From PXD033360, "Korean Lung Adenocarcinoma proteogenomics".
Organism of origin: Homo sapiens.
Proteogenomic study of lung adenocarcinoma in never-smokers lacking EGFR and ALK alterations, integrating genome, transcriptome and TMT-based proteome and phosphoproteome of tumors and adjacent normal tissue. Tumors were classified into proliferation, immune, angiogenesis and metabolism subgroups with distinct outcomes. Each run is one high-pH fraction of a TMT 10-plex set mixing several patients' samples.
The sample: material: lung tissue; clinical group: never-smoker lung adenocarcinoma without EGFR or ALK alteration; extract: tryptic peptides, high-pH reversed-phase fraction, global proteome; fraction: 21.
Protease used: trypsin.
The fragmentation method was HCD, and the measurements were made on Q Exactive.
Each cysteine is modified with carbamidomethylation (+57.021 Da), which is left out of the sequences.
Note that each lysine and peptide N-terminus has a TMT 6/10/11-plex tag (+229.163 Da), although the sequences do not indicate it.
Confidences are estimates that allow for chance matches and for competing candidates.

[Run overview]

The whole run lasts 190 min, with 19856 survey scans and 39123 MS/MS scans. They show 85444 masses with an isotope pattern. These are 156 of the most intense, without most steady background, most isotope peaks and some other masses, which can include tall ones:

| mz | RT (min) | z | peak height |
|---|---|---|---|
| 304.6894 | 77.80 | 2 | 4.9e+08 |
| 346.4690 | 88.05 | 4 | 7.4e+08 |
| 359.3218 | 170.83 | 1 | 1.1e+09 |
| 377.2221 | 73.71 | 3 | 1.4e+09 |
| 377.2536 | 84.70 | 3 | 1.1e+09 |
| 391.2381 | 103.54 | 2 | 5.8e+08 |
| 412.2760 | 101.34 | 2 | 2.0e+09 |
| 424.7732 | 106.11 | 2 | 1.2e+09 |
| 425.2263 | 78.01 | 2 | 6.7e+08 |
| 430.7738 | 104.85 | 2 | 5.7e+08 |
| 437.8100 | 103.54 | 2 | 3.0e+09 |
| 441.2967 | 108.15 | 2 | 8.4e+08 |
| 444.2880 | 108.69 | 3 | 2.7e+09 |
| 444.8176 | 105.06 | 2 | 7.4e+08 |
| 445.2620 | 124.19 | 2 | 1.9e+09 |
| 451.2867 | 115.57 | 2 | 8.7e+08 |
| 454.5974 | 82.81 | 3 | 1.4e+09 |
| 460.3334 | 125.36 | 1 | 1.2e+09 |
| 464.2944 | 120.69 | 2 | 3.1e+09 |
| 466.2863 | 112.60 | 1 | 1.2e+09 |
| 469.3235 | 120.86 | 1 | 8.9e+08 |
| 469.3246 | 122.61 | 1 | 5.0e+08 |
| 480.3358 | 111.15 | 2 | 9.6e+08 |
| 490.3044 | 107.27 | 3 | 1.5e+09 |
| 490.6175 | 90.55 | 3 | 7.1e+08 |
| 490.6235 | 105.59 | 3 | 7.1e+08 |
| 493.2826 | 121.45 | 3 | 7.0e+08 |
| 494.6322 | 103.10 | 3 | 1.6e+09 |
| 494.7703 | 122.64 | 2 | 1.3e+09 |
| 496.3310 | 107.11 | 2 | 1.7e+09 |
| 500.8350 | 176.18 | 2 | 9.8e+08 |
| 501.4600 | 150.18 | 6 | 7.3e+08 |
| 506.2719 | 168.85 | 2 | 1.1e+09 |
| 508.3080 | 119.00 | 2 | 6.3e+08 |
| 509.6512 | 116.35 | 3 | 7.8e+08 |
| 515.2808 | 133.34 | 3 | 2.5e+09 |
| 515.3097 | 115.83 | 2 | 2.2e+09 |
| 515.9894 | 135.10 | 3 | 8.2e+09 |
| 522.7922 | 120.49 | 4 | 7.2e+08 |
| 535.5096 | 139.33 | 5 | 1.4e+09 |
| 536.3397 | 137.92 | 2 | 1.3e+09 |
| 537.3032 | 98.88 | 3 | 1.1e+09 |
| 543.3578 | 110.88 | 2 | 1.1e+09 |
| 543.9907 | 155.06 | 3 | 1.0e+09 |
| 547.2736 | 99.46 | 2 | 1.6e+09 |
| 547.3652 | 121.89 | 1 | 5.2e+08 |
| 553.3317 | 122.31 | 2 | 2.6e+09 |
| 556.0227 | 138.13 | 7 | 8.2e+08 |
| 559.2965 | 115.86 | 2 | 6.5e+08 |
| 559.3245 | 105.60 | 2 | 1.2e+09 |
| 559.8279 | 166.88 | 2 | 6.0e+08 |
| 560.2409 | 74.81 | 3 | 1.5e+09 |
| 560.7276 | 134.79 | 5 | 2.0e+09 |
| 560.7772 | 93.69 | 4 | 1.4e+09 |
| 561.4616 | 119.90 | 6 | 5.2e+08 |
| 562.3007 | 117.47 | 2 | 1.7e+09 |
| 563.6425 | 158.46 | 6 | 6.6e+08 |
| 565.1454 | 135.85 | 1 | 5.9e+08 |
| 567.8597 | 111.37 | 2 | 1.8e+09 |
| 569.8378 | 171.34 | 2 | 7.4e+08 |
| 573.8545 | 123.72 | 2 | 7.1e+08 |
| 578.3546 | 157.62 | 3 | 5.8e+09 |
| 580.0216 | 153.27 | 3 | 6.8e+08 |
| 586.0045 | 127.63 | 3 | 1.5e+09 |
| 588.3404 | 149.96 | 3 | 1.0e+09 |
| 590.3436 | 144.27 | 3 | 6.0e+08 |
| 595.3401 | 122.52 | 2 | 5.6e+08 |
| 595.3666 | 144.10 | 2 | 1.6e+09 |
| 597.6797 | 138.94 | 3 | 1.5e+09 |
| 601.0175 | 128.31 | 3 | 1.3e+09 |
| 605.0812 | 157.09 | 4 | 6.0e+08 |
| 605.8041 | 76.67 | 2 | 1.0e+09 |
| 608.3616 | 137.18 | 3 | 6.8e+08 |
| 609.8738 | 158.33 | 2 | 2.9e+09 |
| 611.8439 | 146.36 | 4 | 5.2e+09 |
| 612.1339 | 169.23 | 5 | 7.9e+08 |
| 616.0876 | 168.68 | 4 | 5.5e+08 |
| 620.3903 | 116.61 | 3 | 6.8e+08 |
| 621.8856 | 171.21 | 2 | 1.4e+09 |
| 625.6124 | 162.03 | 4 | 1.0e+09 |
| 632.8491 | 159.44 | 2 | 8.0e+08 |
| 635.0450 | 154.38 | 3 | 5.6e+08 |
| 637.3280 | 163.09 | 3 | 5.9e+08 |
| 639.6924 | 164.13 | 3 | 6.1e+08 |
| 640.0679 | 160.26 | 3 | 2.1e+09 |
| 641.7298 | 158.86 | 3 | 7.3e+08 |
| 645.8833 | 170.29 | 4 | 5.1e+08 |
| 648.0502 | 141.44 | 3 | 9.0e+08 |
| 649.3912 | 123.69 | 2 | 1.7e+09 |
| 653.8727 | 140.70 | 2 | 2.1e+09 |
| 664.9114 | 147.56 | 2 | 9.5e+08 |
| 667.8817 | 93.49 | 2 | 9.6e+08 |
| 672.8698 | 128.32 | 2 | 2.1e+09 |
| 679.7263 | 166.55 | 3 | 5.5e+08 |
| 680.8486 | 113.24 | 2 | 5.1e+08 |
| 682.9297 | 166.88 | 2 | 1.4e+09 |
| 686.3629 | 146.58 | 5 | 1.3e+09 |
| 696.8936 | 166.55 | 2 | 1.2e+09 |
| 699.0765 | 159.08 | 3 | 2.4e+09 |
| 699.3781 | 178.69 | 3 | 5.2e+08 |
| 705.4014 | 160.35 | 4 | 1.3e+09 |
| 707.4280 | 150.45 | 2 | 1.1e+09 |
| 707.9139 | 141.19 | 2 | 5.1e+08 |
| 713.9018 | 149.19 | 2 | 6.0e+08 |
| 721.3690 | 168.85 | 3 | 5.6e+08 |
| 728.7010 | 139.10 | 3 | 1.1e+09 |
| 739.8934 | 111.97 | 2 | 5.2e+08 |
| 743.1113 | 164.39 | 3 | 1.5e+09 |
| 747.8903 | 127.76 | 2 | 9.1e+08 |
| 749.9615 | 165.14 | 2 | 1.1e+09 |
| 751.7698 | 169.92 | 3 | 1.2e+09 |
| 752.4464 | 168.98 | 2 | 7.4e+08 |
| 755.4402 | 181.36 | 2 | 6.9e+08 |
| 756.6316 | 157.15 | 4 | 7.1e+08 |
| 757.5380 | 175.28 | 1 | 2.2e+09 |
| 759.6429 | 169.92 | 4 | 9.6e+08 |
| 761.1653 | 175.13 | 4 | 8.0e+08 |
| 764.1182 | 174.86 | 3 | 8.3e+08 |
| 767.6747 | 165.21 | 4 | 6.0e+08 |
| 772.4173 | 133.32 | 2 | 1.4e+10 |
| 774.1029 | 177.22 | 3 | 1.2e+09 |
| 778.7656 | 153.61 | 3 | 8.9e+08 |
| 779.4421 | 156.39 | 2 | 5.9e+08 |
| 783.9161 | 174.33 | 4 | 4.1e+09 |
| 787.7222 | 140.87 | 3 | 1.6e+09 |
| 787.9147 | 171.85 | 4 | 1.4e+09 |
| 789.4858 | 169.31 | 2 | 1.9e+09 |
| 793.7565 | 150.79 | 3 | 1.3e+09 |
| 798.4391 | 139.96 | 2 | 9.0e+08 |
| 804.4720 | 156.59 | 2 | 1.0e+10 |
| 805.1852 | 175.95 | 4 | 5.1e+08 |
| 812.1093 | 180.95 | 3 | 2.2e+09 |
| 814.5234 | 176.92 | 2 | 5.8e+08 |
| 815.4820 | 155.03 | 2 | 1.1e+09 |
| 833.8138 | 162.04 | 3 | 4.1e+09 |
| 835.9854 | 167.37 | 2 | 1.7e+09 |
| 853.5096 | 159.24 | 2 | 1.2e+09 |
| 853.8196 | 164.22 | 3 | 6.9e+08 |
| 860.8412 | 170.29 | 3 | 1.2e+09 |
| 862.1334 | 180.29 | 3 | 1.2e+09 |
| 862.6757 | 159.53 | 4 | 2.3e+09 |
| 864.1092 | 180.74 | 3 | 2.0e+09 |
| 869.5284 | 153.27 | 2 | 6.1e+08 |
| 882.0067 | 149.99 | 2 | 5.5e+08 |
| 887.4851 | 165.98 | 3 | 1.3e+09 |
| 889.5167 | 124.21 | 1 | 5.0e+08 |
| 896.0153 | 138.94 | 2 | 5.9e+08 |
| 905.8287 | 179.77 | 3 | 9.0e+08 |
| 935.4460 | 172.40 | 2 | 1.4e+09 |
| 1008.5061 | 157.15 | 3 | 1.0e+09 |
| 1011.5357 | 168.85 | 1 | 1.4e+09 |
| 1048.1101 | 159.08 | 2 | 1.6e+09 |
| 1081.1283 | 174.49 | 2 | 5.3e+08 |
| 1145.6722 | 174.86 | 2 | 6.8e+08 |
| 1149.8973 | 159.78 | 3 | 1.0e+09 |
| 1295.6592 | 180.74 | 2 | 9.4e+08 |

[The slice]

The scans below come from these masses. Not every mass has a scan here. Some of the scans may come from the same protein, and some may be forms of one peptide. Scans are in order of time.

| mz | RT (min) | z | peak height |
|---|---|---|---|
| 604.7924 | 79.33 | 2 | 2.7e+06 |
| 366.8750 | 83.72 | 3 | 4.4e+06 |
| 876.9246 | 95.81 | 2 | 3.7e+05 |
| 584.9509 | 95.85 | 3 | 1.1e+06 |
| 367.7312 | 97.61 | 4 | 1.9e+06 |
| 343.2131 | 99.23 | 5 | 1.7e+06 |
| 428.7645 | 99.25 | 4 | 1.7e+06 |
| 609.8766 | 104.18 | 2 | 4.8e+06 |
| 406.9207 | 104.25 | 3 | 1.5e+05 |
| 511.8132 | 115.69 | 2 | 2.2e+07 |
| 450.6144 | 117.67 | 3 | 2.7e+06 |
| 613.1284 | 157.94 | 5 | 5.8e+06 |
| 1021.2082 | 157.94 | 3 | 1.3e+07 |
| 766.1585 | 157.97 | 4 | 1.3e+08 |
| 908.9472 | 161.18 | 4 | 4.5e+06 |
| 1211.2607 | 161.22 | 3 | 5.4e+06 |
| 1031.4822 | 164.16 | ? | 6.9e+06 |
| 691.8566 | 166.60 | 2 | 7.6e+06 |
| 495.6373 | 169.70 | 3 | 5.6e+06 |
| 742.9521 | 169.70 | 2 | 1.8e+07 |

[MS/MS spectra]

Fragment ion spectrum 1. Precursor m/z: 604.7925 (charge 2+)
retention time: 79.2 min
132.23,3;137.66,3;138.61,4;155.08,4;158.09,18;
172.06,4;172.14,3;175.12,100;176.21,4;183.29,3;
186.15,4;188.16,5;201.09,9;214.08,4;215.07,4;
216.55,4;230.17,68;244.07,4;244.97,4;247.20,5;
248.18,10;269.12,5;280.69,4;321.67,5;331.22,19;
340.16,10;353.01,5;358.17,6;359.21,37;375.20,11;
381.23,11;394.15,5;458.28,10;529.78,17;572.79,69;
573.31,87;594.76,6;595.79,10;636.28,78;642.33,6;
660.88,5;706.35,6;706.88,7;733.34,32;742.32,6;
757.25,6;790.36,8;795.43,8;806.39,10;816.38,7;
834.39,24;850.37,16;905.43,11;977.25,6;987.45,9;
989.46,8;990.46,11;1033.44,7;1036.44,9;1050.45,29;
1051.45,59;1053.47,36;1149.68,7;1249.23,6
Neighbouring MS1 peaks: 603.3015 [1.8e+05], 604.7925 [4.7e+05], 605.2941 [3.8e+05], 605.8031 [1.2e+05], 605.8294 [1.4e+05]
Marked peaks: [(175.12, "y1"), (375.20, "y3"), (636.28, "y5"), (850.37, "y7"), (359.21, "b1"), (458.28, "b2"), (573.31, "b3"), (733.34, "b4"), (834.39, "b5"), (905.43, "b6"), (158.09, "y1-NH3"), (358.17, "y3-NH3"), (816.38, "b5-H2O"), (331.22, "a1"), (806.39, "a5"), (595.79, "parent-H2O^2+"), (201.09, "AE internal"), (230.17, "cleaved tag")]
Proposed sequence: EVDCTAER (99%)
Source protein: Thioredoxin domain-containing protein 5 (TXNDC5, Q8NBS9)

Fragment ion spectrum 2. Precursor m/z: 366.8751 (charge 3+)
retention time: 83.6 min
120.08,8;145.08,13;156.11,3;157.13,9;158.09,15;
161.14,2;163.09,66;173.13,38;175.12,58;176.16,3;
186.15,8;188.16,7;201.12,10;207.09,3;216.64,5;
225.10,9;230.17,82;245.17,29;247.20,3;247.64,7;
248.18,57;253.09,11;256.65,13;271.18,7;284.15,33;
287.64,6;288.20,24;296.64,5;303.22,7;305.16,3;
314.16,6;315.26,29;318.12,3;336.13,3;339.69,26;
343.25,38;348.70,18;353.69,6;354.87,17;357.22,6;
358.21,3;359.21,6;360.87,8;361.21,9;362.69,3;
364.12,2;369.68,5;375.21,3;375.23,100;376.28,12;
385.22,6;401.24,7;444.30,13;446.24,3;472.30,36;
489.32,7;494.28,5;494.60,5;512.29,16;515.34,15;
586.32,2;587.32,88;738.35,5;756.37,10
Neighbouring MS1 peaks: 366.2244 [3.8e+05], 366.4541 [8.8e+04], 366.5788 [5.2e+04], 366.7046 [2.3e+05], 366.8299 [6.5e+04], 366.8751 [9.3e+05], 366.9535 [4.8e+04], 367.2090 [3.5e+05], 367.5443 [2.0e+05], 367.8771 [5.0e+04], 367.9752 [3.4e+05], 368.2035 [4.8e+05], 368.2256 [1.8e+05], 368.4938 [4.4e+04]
Marked peaks: [(175.12, "y1"), (288.20, "y2"), (375.23, "y3"), (512.29, "y4"), (256.65, "y4^2+"), (314.16, "y5^2+"), (756.37, "y6"), (343.25, "b1"), (472.30, "b2"), (587.32, "b3"), (362.69, "b4^2+"), (158.09, "y1-NH3"), (271.18, "y2-NH3"), (357.22, "y3-H2O"), (358.21, "y3-NH3"), (494.28, "y4-H2O"), (247.64, "y4-H2O^2+"), (305.16, "y5-H2O^2+"), (738.35, "y6-H2O"), (369.68, "y6-H2O^2+"), (353.69, "b4-H2O^2+"), (315.26, "a1"), (444.30, "a2"), (360.87, "parent-H2O^3+"), (173.13, "SI-CO internal"), (201.12, "SI internal"), (207.09, "HS-H2O internal"), (225.10, "HS internal"), (253.09, "DH internal"), (230.17, "cleaved tag"), (361.21, "parent-H2O^3+ isotope")]
Proposed sequence: IEDHSIR (85%); LEDHSIR (10%)
I/L variants: identical fragment masses.
Source protein: Phosphoinositide 3-kinase regulatory subunit 4 (PIK3R4, Q99570) (or a close relative)

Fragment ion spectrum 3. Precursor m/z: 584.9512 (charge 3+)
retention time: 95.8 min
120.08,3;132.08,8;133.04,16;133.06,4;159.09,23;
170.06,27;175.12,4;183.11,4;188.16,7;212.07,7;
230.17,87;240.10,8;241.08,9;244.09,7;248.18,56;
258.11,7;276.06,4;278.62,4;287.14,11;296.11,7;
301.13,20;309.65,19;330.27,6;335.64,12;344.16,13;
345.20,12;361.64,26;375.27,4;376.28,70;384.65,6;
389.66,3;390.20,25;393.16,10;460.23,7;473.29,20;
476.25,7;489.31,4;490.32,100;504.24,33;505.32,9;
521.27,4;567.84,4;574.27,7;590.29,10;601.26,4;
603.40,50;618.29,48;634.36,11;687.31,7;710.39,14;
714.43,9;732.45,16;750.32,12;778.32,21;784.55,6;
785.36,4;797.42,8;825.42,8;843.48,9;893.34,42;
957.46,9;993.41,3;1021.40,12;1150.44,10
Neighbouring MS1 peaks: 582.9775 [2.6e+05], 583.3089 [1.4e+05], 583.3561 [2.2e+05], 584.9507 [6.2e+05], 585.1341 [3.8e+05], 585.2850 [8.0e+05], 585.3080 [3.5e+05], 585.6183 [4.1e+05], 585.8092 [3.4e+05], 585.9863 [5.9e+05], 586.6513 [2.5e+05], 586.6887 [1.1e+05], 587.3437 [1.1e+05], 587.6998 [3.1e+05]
Marked peaks: [(376.28, "y1"), (490.32, "y2"), (603.40, "y3"), (732.45, "y4"), (390.20, "b1"), (504.24, "b2"), (618.29, "b3"), (778.32, "b4"), (893.34, "b5"), (1021.40, "b6"), (1150.44, "b7"), (473.29, "y2-NH3"), (714.43, "y4-H2O"), (843.48, "y5-NH3"), (601.26, "b3-NH3"), (476.25, "a2"), (590.29, "a3"), (750.32, "a4"), (993.41, "a6"), (240.10, "QE-H2O internal"), (244.09, "DQ internal"), (258.11, "QE internal"), (276.06, "CD internal"), (133.04, "imm C(cam)"), (230.17, "cleaved tag")]
Proposed sequence: CNNCDQELNK (99%)
Source protein: Nucleolar protein 11 (NOL11, Q9H8H0)

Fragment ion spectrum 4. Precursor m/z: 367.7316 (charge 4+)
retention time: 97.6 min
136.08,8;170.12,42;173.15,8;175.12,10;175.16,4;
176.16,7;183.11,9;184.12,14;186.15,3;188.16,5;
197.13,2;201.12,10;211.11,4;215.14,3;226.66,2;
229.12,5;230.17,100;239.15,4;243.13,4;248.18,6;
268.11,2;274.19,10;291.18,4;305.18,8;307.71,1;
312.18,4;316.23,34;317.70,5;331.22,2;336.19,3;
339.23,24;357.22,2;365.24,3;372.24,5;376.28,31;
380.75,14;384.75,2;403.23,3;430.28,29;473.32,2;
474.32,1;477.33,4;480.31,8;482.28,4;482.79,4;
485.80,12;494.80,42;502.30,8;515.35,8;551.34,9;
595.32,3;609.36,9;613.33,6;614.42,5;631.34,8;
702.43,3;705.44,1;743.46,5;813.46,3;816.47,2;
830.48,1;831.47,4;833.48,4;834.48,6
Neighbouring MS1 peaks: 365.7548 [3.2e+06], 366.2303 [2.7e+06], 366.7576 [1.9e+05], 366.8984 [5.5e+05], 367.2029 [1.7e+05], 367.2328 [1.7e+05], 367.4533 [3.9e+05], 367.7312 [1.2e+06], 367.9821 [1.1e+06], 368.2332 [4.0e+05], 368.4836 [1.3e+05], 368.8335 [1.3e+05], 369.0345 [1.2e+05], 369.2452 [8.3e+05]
Marked peaks: [(376.28, "y1"), (316.23, "y3^2+"), (380.75, "y4^2+"), (430.28, "y5^2+"), (494.80, "y6^2+"), (551.34, "y7^2+"), (184.12, "b1^2+"), (480.31, "b2"), (609.36, "b3"), (305.18, "b3^2+"), (515.35, "y2-NH3"), (614.42, "y3-NH3"), (307.71, "y3-NH3^2+"), (743.46, "y4-NH3"), (485.80, "y6-H2O^2+"), (339.23, "a1"), (201.12, "EV-CO internal"), (211.11, "EV-H2O internal"), (215.14, "IE-CO internal"), (229.12, "EV internal"), (243.13, "IE internal"), (230.17, "cleaved tag")]
Proposed sequence: HIEVEVRK (99%)
Source protein: Nucleolar protein 11 (NOL11, Q9H8H0)

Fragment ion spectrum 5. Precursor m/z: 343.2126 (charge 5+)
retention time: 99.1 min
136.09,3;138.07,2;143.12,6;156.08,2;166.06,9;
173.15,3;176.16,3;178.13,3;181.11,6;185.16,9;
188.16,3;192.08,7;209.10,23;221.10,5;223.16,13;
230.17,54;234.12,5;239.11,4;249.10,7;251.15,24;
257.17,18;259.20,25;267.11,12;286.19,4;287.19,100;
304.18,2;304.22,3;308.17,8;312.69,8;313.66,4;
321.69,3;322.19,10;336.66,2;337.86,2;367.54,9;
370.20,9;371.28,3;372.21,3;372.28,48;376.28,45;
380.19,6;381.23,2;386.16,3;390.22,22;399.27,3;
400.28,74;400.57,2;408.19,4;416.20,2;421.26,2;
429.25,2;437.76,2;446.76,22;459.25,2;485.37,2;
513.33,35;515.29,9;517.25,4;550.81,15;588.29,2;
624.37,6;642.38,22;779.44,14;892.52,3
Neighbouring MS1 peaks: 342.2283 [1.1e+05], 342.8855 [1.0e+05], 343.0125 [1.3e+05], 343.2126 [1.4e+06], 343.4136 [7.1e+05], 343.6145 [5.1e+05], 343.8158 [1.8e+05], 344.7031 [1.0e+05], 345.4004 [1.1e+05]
Marked peaks: [(376.28, "y1"), (513.33, "y2"), (257.17, "y2^2+"), (642.38, "y3"), (321.69, "y3^2+"), (779.44, "y4"), (390.22, "y4^2+"), (892.52, "y5"), (446.76, "y5^2+"), (515.29, "y6^2+"), (550.81, "y7^2+"), (367.54, "y7^3+"), (287.19, "b1"), (400.28, "b2"), (624.37, "y3-H2O"), (312.69, "y3-H2O^2+"), (437.76, "y5-H2O^2+"), (259.20, "a1"), (372.28, "a2"), (485.37, "a3"), (181.11, "AH-CO internal"), (209.10, "AH internal"), (223.16, "HL-CO internal"), (239.11, "HE-CO internal"), (249.10, "HE-H2O internal"), (251.15, "HL internal"), (267.11, "HE internal"), (308.17, "VAH internal"), (322.19, "AHL internal"), (380.19, "LHE internal"), (421.26, "LVAH internal"), (459.25, "AHLH internal"), (517.25, "HLHE internal"), (230.17, "cleaved tag")]
Proposed sequence: GLLVAHLHEHK (99%)
Source protein: Phosphoinositide 3-kinase regulatory subunit 4 (PIK3R4, Q99570)

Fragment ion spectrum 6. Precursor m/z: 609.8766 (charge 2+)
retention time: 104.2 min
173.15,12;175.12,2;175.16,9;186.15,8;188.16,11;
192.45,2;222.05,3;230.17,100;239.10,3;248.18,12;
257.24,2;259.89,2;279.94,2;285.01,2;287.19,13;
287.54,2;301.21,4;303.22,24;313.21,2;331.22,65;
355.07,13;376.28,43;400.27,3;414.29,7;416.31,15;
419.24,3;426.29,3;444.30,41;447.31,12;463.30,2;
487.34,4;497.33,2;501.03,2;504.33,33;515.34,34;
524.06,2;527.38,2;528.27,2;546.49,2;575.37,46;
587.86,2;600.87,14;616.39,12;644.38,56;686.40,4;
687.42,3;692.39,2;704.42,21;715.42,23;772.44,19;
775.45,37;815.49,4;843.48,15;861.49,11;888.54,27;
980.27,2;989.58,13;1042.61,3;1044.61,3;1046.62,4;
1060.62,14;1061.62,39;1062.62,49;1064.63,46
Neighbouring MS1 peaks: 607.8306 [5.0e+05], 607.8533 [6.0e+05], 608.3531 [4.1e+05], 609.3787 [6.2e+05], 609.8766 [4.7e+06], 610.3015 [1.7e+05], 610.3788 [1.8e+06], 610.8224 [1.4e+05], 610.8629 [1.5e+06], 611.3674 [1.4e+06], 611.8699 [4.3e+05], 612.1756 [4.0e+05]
Marked peaks: [(376.28, "y1"), (447.31, "y2"), (504.33, "y3"), (575.37, "y4"), (704.42, "y5"), (775.45, "y6"), (888.54, "y7"), (331.22, "b1"), (444.30, "b2"), (515.34, "b3"), (644.38, "b4"), (715.42, "b5"), (772.44, "b6"), (843.48, "b7"), (686.40, "y5-H2O"), (426.29, "b2-H2O"), (497.33, "b3-H2O"), (303.22, "a1"), (416.31, "a2"), (487.34, "a3"), (616.39, "a4"), (600.87, "parent-H2O^2+"), (230.17, "cleaved tag")]
Proposed sequence: TLAEAGAK (99%)
Source protein: DNA dC->dU-editing enzyme APOBEC-3G (APOBEC3G, Q9HC16)

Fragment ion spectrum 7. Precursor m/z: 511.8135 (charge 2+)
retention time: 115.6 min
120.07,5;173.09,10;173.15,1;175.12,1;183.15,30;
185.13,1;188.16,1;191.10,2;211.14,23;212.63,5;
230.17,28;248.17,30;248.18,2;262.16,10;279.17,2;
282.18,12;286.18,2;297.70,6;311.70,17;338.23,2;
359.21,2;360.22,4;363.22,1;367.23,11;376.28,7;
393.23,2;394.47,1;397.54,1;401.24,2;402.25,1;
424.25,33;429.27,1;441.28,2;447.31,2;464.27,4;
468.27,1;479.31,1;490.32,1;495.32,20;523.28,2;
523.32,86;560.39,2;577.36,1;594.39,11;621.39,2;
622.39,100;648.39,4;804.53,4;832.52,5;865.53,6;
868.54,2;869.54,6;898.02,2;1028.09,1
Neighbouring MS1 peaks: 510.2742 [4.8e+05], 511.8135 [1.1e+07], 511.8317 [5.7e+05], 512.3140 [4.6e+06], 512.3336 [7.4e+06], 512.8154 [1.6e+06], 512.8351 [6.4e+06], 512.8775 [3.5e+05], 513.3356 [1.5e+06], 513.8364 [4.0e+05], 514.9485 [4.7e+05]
Marked peaks: [(120.07, "y1"), (191.10, "y2"), (401.24, "y4"), (367.23, "b1"), (424.25, "b2"), (523.32, "b3"), (622.39, "b4"), (311.70, "b4^2+"), (360.22, "b5^2+"), (832.52, "b6"), (173.09, "y2-H2O"), (286.18, "y3-H2O"), (495.32, "a3"), (594.39, "a4"), (804.53, "a6"), (183.15, "PL-CO internal"), (185.13, "LA internal"), (211.14, "PL internal"), (282.18, "PLA internal"), (230.17, "cleaved tag")]
Proposed sequence: HGVVPLAT (99%)
Source protein: Large ribosomal subunit protein eL21 (RPL21, P46778)

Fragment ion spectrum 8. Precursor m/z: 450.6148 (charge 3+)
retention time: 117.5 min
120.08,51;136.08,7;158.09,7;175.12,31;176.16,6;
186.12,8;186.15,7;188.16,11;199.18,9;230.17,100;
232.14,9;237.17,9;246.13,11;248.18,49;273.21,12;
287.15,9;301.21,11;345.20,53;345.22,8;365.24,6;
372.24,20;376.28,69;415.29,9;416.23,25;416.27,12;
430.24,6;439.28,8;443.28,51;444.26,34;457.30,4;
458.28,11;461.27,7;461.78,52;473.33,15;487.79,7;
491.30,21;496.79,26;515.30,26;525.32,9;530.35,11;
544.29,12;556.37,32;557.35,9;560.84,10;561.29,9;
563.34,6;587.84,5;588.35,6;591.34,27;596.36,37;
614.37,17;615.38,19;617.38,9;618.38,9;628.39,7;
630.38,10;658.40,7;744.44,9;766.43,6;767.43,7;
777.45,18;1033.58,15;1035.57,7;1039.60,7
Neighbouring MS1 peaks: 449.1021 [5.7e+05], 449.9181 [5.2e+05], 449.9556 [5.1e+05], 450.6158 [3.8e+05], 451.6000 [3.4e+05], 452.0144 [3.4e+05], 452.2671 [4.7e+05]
Marked peaks: [(376.28, "y1"), (491.30, "y2"), (525.32, "y7^2+"), (301.21, "b1"), (372.24, "b2"), (443.28, "b3"), (556.37, "b4"), (487.79, "b7^2+"), (630.38, "y3-NH3"), (777.45, "y4-NH3"), (273.21, "a1"), (415.29, "a3"), (120.08, "imm F"), (230.17, "cleaved tag")]
Proposed sequence: AAALFRDK (99%)
Source protein: ADP-ribosylation factor GTPase-activating protein 1 (ARFGAP1, Q8N6T3)

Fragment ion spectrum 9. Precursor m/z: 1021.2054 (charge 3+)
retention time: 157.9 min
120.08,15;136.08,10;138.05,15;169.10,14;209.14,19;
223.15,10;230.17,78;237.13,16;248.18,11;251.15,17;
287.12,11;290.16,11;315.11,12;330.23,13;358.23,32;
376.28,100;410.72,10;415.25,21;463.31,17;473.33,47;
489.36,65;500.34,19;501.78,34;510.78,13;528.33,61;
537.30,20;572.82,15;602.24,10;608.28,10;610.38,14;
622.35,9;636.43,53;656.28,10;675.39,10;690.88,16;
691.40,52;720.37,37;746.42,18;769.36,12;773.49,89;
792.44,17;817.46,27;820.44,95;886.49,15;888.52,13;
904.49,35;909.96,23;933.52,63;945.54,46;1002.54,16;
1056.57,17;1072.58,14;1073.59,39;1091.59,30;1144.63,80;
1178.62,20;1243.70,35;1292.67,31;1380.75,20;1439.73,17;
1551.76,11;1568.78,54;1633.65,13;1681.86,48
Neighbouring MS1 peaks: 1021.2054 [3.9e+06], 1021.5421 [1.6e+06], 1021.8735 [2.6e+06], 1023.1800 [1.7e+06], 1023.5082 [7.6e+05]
Marked peaks: [(376.28, "y1"), (489.36, "y2"), (636.43, "y3"), (773.49, "y4"), (888.52, "y5"), (945.54, "y6"), (1073.59, "y7"), (537.30, "y7^2+"), (1144.63, "y8"), (572.82, "y8^2+"), (1243.70, "y9"), (622.35, "y9^2+"), (1380.75, "y10"), (690.88, "y10^2+"), (358.23, "b1"), (415.25, "b2"), (528.33, "b3"), (691.40, "b4"), (820.44, "b5"), (933.52, "b6"), (1091.59, "b8"), (1178.62, "b9"), (1292.67, "b10"), (1439.73, "b11"), (1568.78, "b12"), (1681.86, "b13"), (909.96, "b14^2+"), (1056.57, "y7-NH3"), (1002.54, "b7-H2O"), (1551.76, "b12-NH3"), (330.23, "a1"), (500.34, "a3"), (792.44, "a5"), (209.14, "HV-CO internal"), (223.15, "LH-CO internal"), (237.13, "HV internal"), (251.15, "LH internal"), (120.08, "imm F"), (136.08, "imm Y"), (230.17, "cleaved tag")]
Proposed sequence: QGLYELSASNFELHVAQGDHFIK (99%)
Source protein: Thioredoxin domain-containing protein 5 (TXNDC5, Q8NBS9)

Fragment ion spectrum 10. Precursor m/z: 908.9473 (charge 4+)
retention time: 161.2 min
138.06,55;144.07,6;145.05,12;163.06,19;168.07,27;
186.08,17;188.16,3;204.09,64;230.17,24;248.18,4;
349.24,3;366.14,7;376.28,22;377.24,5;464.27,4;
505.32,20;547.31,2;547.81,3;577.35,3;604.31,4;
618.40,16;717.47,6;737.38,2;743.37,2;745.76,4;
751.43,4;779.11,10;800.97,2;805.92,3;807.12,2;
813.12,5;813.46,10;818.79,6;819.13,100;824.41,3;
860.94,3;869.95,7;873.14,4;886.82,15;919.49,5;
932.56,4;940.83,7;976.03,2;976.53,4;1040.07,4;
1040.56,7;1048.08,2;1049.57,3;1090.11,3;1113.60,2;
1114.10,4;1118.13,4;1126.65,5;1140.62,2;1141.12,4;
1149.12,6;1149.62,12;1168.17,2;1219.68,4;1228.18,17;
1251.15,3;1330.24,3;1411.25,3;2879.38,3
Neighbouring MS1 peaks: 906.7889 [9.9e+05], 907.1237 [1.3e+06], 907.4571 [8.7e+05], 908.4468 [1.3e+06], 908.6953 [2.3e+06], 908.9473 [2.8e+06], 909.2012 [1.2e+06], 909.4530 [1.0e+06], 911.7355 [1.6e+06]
Marked peaks: [(376.28, "y1"), (505.32, "y2"), (618.40, "y3"), (717.47, "y4"), (932.56, "y6"), (377.24, "b1"), (464.27, "b2"), (577.35, "b3"), (737.38, "b4"), (824.41, "b5"), (547.31, "b7^2+"), (919.49, "b6-H2O"), (349.24, "a1"), (138.06, "ox HexNAc fragment"), (144.07, "ox HexNAc fragment"), (168.07, "ox HexNAc-2H2O"), (186.08, "ox HexNAc-H2O"), (204.09, "ox HexNAc"), (366.14, "ox HexHexNAc"), (751.43, "Y0^3+"), (819.13, "Y1^3+"), (886.82, "Y2^3+"), (940.83, "Y3^3+"), (1126.65, "Y0^2+"), (1228.18, "Y1^2+"), (230.17, "cleaved tag"), (547.81, "b7^2+ isotope")]
Proposed sequence: FSLCSIRN(+1378.48)ISQVLEK picked at isotope +2 (90%)
Source protein: Disintegrin and metalloproteinase domain-containing protein 10 (ADAM10, O14672)

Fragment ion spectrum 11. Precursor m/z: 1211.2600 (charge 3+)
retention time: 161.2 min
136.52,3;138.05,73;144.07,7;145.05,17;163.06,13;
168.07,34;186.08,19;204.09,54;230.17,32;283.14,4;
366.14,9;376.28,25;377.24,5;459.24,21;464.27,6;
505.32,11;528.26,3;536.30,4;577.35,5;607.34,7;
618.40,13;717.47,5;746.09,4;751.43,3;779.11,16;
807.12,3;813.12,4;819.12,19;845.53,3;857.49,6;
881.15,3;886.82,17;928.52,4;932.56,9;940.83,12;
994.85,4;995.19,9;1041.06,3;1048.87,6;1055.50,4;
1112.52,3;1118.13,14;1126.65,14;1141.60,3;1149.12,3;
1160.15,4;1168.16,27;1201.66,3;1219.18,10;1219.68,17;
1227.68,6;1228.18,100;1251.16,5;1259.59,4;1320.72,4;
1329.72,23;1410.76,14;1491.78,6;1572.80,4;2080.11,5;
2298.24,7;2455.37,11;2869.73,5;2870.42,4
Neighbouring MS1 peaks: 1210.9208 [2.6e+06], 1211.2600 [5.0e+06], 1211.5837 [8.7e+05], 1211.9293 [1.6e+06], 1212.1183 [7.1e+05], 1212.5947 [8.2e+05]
Marked peaks: [(376.28, "y1"), (505.32, "y2"), (618.40, "y3"), (717.47, "y4"), (845.53, "y5"), (932.56, "y6"), (377.24, "b1"), (464.27, "b2"), (577.35, "b3"), (1320.72, "b9"), (138.05, "ox HexNAc fragment"), (144.07, "ox HexNAc fragment"), (168.07, "ox HexNAc-2H2O"), (186.08, "ox HexNAc-H2O"), (204.09, "ox HexNAc"), (366.14, "ox HexHexNAc"), (751.43, "Y0^3+"), (819.12, "Y1^3+"), (886.82, "Y2^3+"), (940.83, "Y3^3+"), (994.85, "Y4^3+"), (1048.87, "Y5^3+"), (1126.65, "Y0^2+"), (1228.18, "Y1^2+"), (1329.72, "Y2^2+"), (1410.76, "Y3^2+"), (1491.78, "Y4^2+"), (1572.80, "Y5^2+"), (2455.37, "Y1"), (230.17, "cleaved tag"), (995.19, "Y4^3+ isotope")]
Proposed sequence: FSLCSIRN(+1378.48)ISQVLEK picked at isotope +1 (90%)
Source protein: Disintegrin and metalloproteinase domain-containing protein 10 (ADAM10, O14672)

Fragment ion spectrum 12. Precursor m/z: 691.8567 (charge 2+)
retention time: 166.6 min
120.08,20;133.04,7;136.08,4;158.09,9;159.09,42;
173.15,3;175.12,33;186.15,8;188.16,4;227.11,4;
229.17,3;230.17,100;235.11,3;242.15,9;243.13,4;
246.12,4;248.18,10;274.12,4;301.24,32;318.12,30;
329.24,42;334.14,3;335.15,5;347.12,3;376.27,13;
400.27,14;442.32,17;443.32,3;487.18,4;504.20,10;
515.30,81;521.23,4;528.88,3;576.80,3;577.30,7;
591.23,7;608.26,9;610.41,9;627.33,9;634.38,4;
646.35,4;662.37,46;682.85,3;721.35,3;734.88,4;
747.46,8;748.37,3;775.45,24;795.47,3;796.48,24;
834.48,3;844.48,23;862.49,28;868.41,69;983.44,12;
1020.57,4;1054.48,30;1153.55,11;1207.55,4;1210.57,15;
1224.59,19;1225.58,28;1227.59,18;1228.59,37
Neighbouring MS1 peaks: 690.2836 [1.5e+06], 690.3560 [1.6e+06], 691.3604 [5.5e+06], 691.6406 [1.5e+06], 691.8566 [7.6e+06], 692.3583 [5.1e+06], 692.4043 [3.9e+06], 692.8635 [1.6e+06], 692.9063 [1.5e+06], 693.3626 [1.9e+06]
Marked peaks: [(175.12, "y1"), (335.15, "y2"), (521.23, "y3"), (608.26, "y4"), (721.35, "y5"), (868.41, "y6"), (983.44, "y7"), (1054.48, "y8"), (329.24, "b1"), (400.27, "b2"), (515.30, "b3"), (662.37, "b4"), (775.45, "b5"), (862.49, "b6"), (158.09, "y1-NH3"), (318.12, "y2-NH3"), (504.20, "y3-NH3"), (591.23, "y4-NH3"), (844.48, "b6-H2O"), (301.24, "a1"), (634.38, "a4"), (747.46, "a5"), (682.85, "parent-H2O^2+"), (246.12, "SW-CO internal"), (274.12, "SW internal"), (334.14, "ADF internal"), (347.12, "WC internal"), (120.08, "imm F"), (133.04, "imm C(cam)"), (159.09, "imm W"), (230.17, "cleaved tag")]
Proposed sequence: VADFLSWCR (99%)
Source protein: ADP-ribosyl cyclase/cyclic ADP-ribose hydrolase 2 (BST1, Q10588)

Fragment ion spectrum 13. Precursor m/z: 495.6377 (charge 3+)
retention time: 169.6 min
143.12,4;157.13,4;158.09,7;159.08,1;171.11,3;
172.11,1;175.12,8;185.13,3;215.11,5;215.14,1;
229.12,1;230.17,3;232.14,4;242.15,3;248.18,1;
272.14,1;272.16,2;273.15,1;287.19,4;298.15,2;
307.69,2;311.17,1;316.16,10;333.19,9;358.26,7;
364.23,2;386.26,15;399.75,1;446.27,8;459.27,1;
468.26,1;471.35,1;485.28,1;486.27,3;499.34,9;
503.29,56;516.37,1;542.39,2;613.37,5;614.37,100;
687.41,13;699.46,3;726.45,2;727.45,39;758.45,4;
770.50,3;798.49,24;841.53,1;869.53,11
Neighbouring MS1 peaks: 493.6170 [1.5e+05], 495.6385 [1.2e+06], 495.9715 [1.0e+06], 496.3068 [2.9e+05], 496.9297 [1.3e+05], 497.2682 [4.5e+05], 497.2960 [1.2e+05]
Marked peaks: [(175.12, "y1"), (232.14, "y2"), (333.19, "y3"), (446.27, "y4"), (503.29, "y5"), (687.41, "y7"), (758.45, "y8"), (287.19, "b1"), (386.26, "b2"), (499.34, "b3"), (614.37, "b4"), (727.45, "b5"), (798.49, "b6"), (869.53, "b7"), (158.09, "y1-NH3"), (215.11, "y2-NH3"), (316.16, "y3-NH3"), (485.28, "y5-H2O"), (486.27, "y5-NH3"), (358.26, "a2"), (471.35, "a3"), (699.46, "a5"), (770.50, "a6"), (841.53, "a7"), (143.12, "LG-CO internal"), (157.13, "LA-CO internal"), (159.08, "TG internal"), (171.11, "LG internal"), (185.13, "LA internal"), (215.14, "IT internal"), (229.12, "ID internal"), (242.15, "ALG internal"), (272.16, "GIT internal"), (230.17, "cleaved tag")]
Proposed sequence: GVIDLAALGITGR (99%)
Source protein: Phosphoinositide 3-kinase regulatory subunit 4 (PIK3R4, Q99570)

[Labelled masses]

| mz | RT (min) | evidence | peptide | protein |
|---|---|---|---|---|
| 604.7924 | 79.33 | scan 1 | EVDCTAER | TXNDC5 |
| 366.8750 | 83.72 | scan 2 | IEDHSIR | PIK3R4 (or a close relative) |
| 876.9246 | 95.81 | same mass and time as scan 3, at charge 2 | CNNCDQELNK | NOL11 |
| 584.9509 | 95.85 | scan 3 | CNNCDQELNK | NOL11 |
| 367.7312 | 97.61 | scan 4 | HIEVEVRK | NOL11 |
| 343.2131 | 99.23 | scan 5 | GLLVAHLHEHK | PIK3R4 |
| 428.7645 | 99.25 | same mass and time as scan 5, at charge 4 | GLLVAHLHEHK | PIK3R4 |
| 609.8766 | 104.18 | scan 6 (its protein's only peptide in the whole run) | TLAEAGAK | APOBEC3G (rests on one peptide) |
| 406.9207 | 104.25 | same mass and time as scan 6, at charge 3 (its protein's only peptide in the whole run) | TLAEAGAK | APOBEC3G (rests on one peptide) |
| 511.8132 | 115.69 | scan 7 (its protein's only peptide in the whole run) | HGVVPLAT | RPL21 (rests on one peptide) |
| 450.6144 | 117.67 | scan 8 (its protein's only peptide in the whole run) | AAALFRDK | ARFGAP1 (rests on one peptide) |
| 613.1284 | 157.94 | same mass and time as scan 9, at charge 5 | QGLYELSASNFELHVAQGDHFIK | TXNDC5 |
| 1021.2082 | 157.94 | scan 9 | QGLYELSASNFELHVAQGDHFIK | TXNDC5 |
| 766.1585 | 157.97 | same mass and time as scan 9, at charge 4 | QGLYELSASNFELHVAQGDHFIK | TXNDC5 |
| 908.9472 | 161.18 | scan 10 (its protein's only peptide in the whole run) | FSLCSIRN(+1378.48)ISQVLEK picked at isotope +2 | ADAM10 (rests on one peptide) |
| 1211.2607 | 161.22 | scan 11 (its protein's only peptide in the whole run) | FSLCSIRN(+1378.48)ISQVLEK picked at isotope +1 | ADAM10 (rests on one peptide) |
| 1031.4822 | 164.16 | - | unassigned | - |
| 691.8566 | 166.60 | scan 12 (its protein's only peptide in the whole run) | VADFLSWCR | BST1 (rests on one peptide) |
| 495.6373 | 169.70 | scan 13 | GVIDLAALGITGR | PIK3R4 |
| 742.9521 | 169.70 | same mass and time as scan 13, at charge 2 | GVIDLAALGITGR | PIK3R4 |

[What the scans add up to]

- Scans 1 and 9: 2 peptides of Thioredoxin domain-containing protein 5 (TXNDC5, Q8NBS9). These scans cover residues 189-211 and 378-385 of its 432 residues.
- Scans 2, 5 and 13: 3 peptides of Phosphoinositide 3-kinase regulatory subunit 4 (PIK3R4, Q99570). These scans cover residues 281-287, 817-829 and 983-993 of its 1358 residues. 1 of the peptides could also come from a close relative.
- Scans 3 and 4: 2 peptides of Nucleolar protein 11 (NOL11, Q9H8H0). These scans cover residues 412-419 and 557-566 of its 719 residues.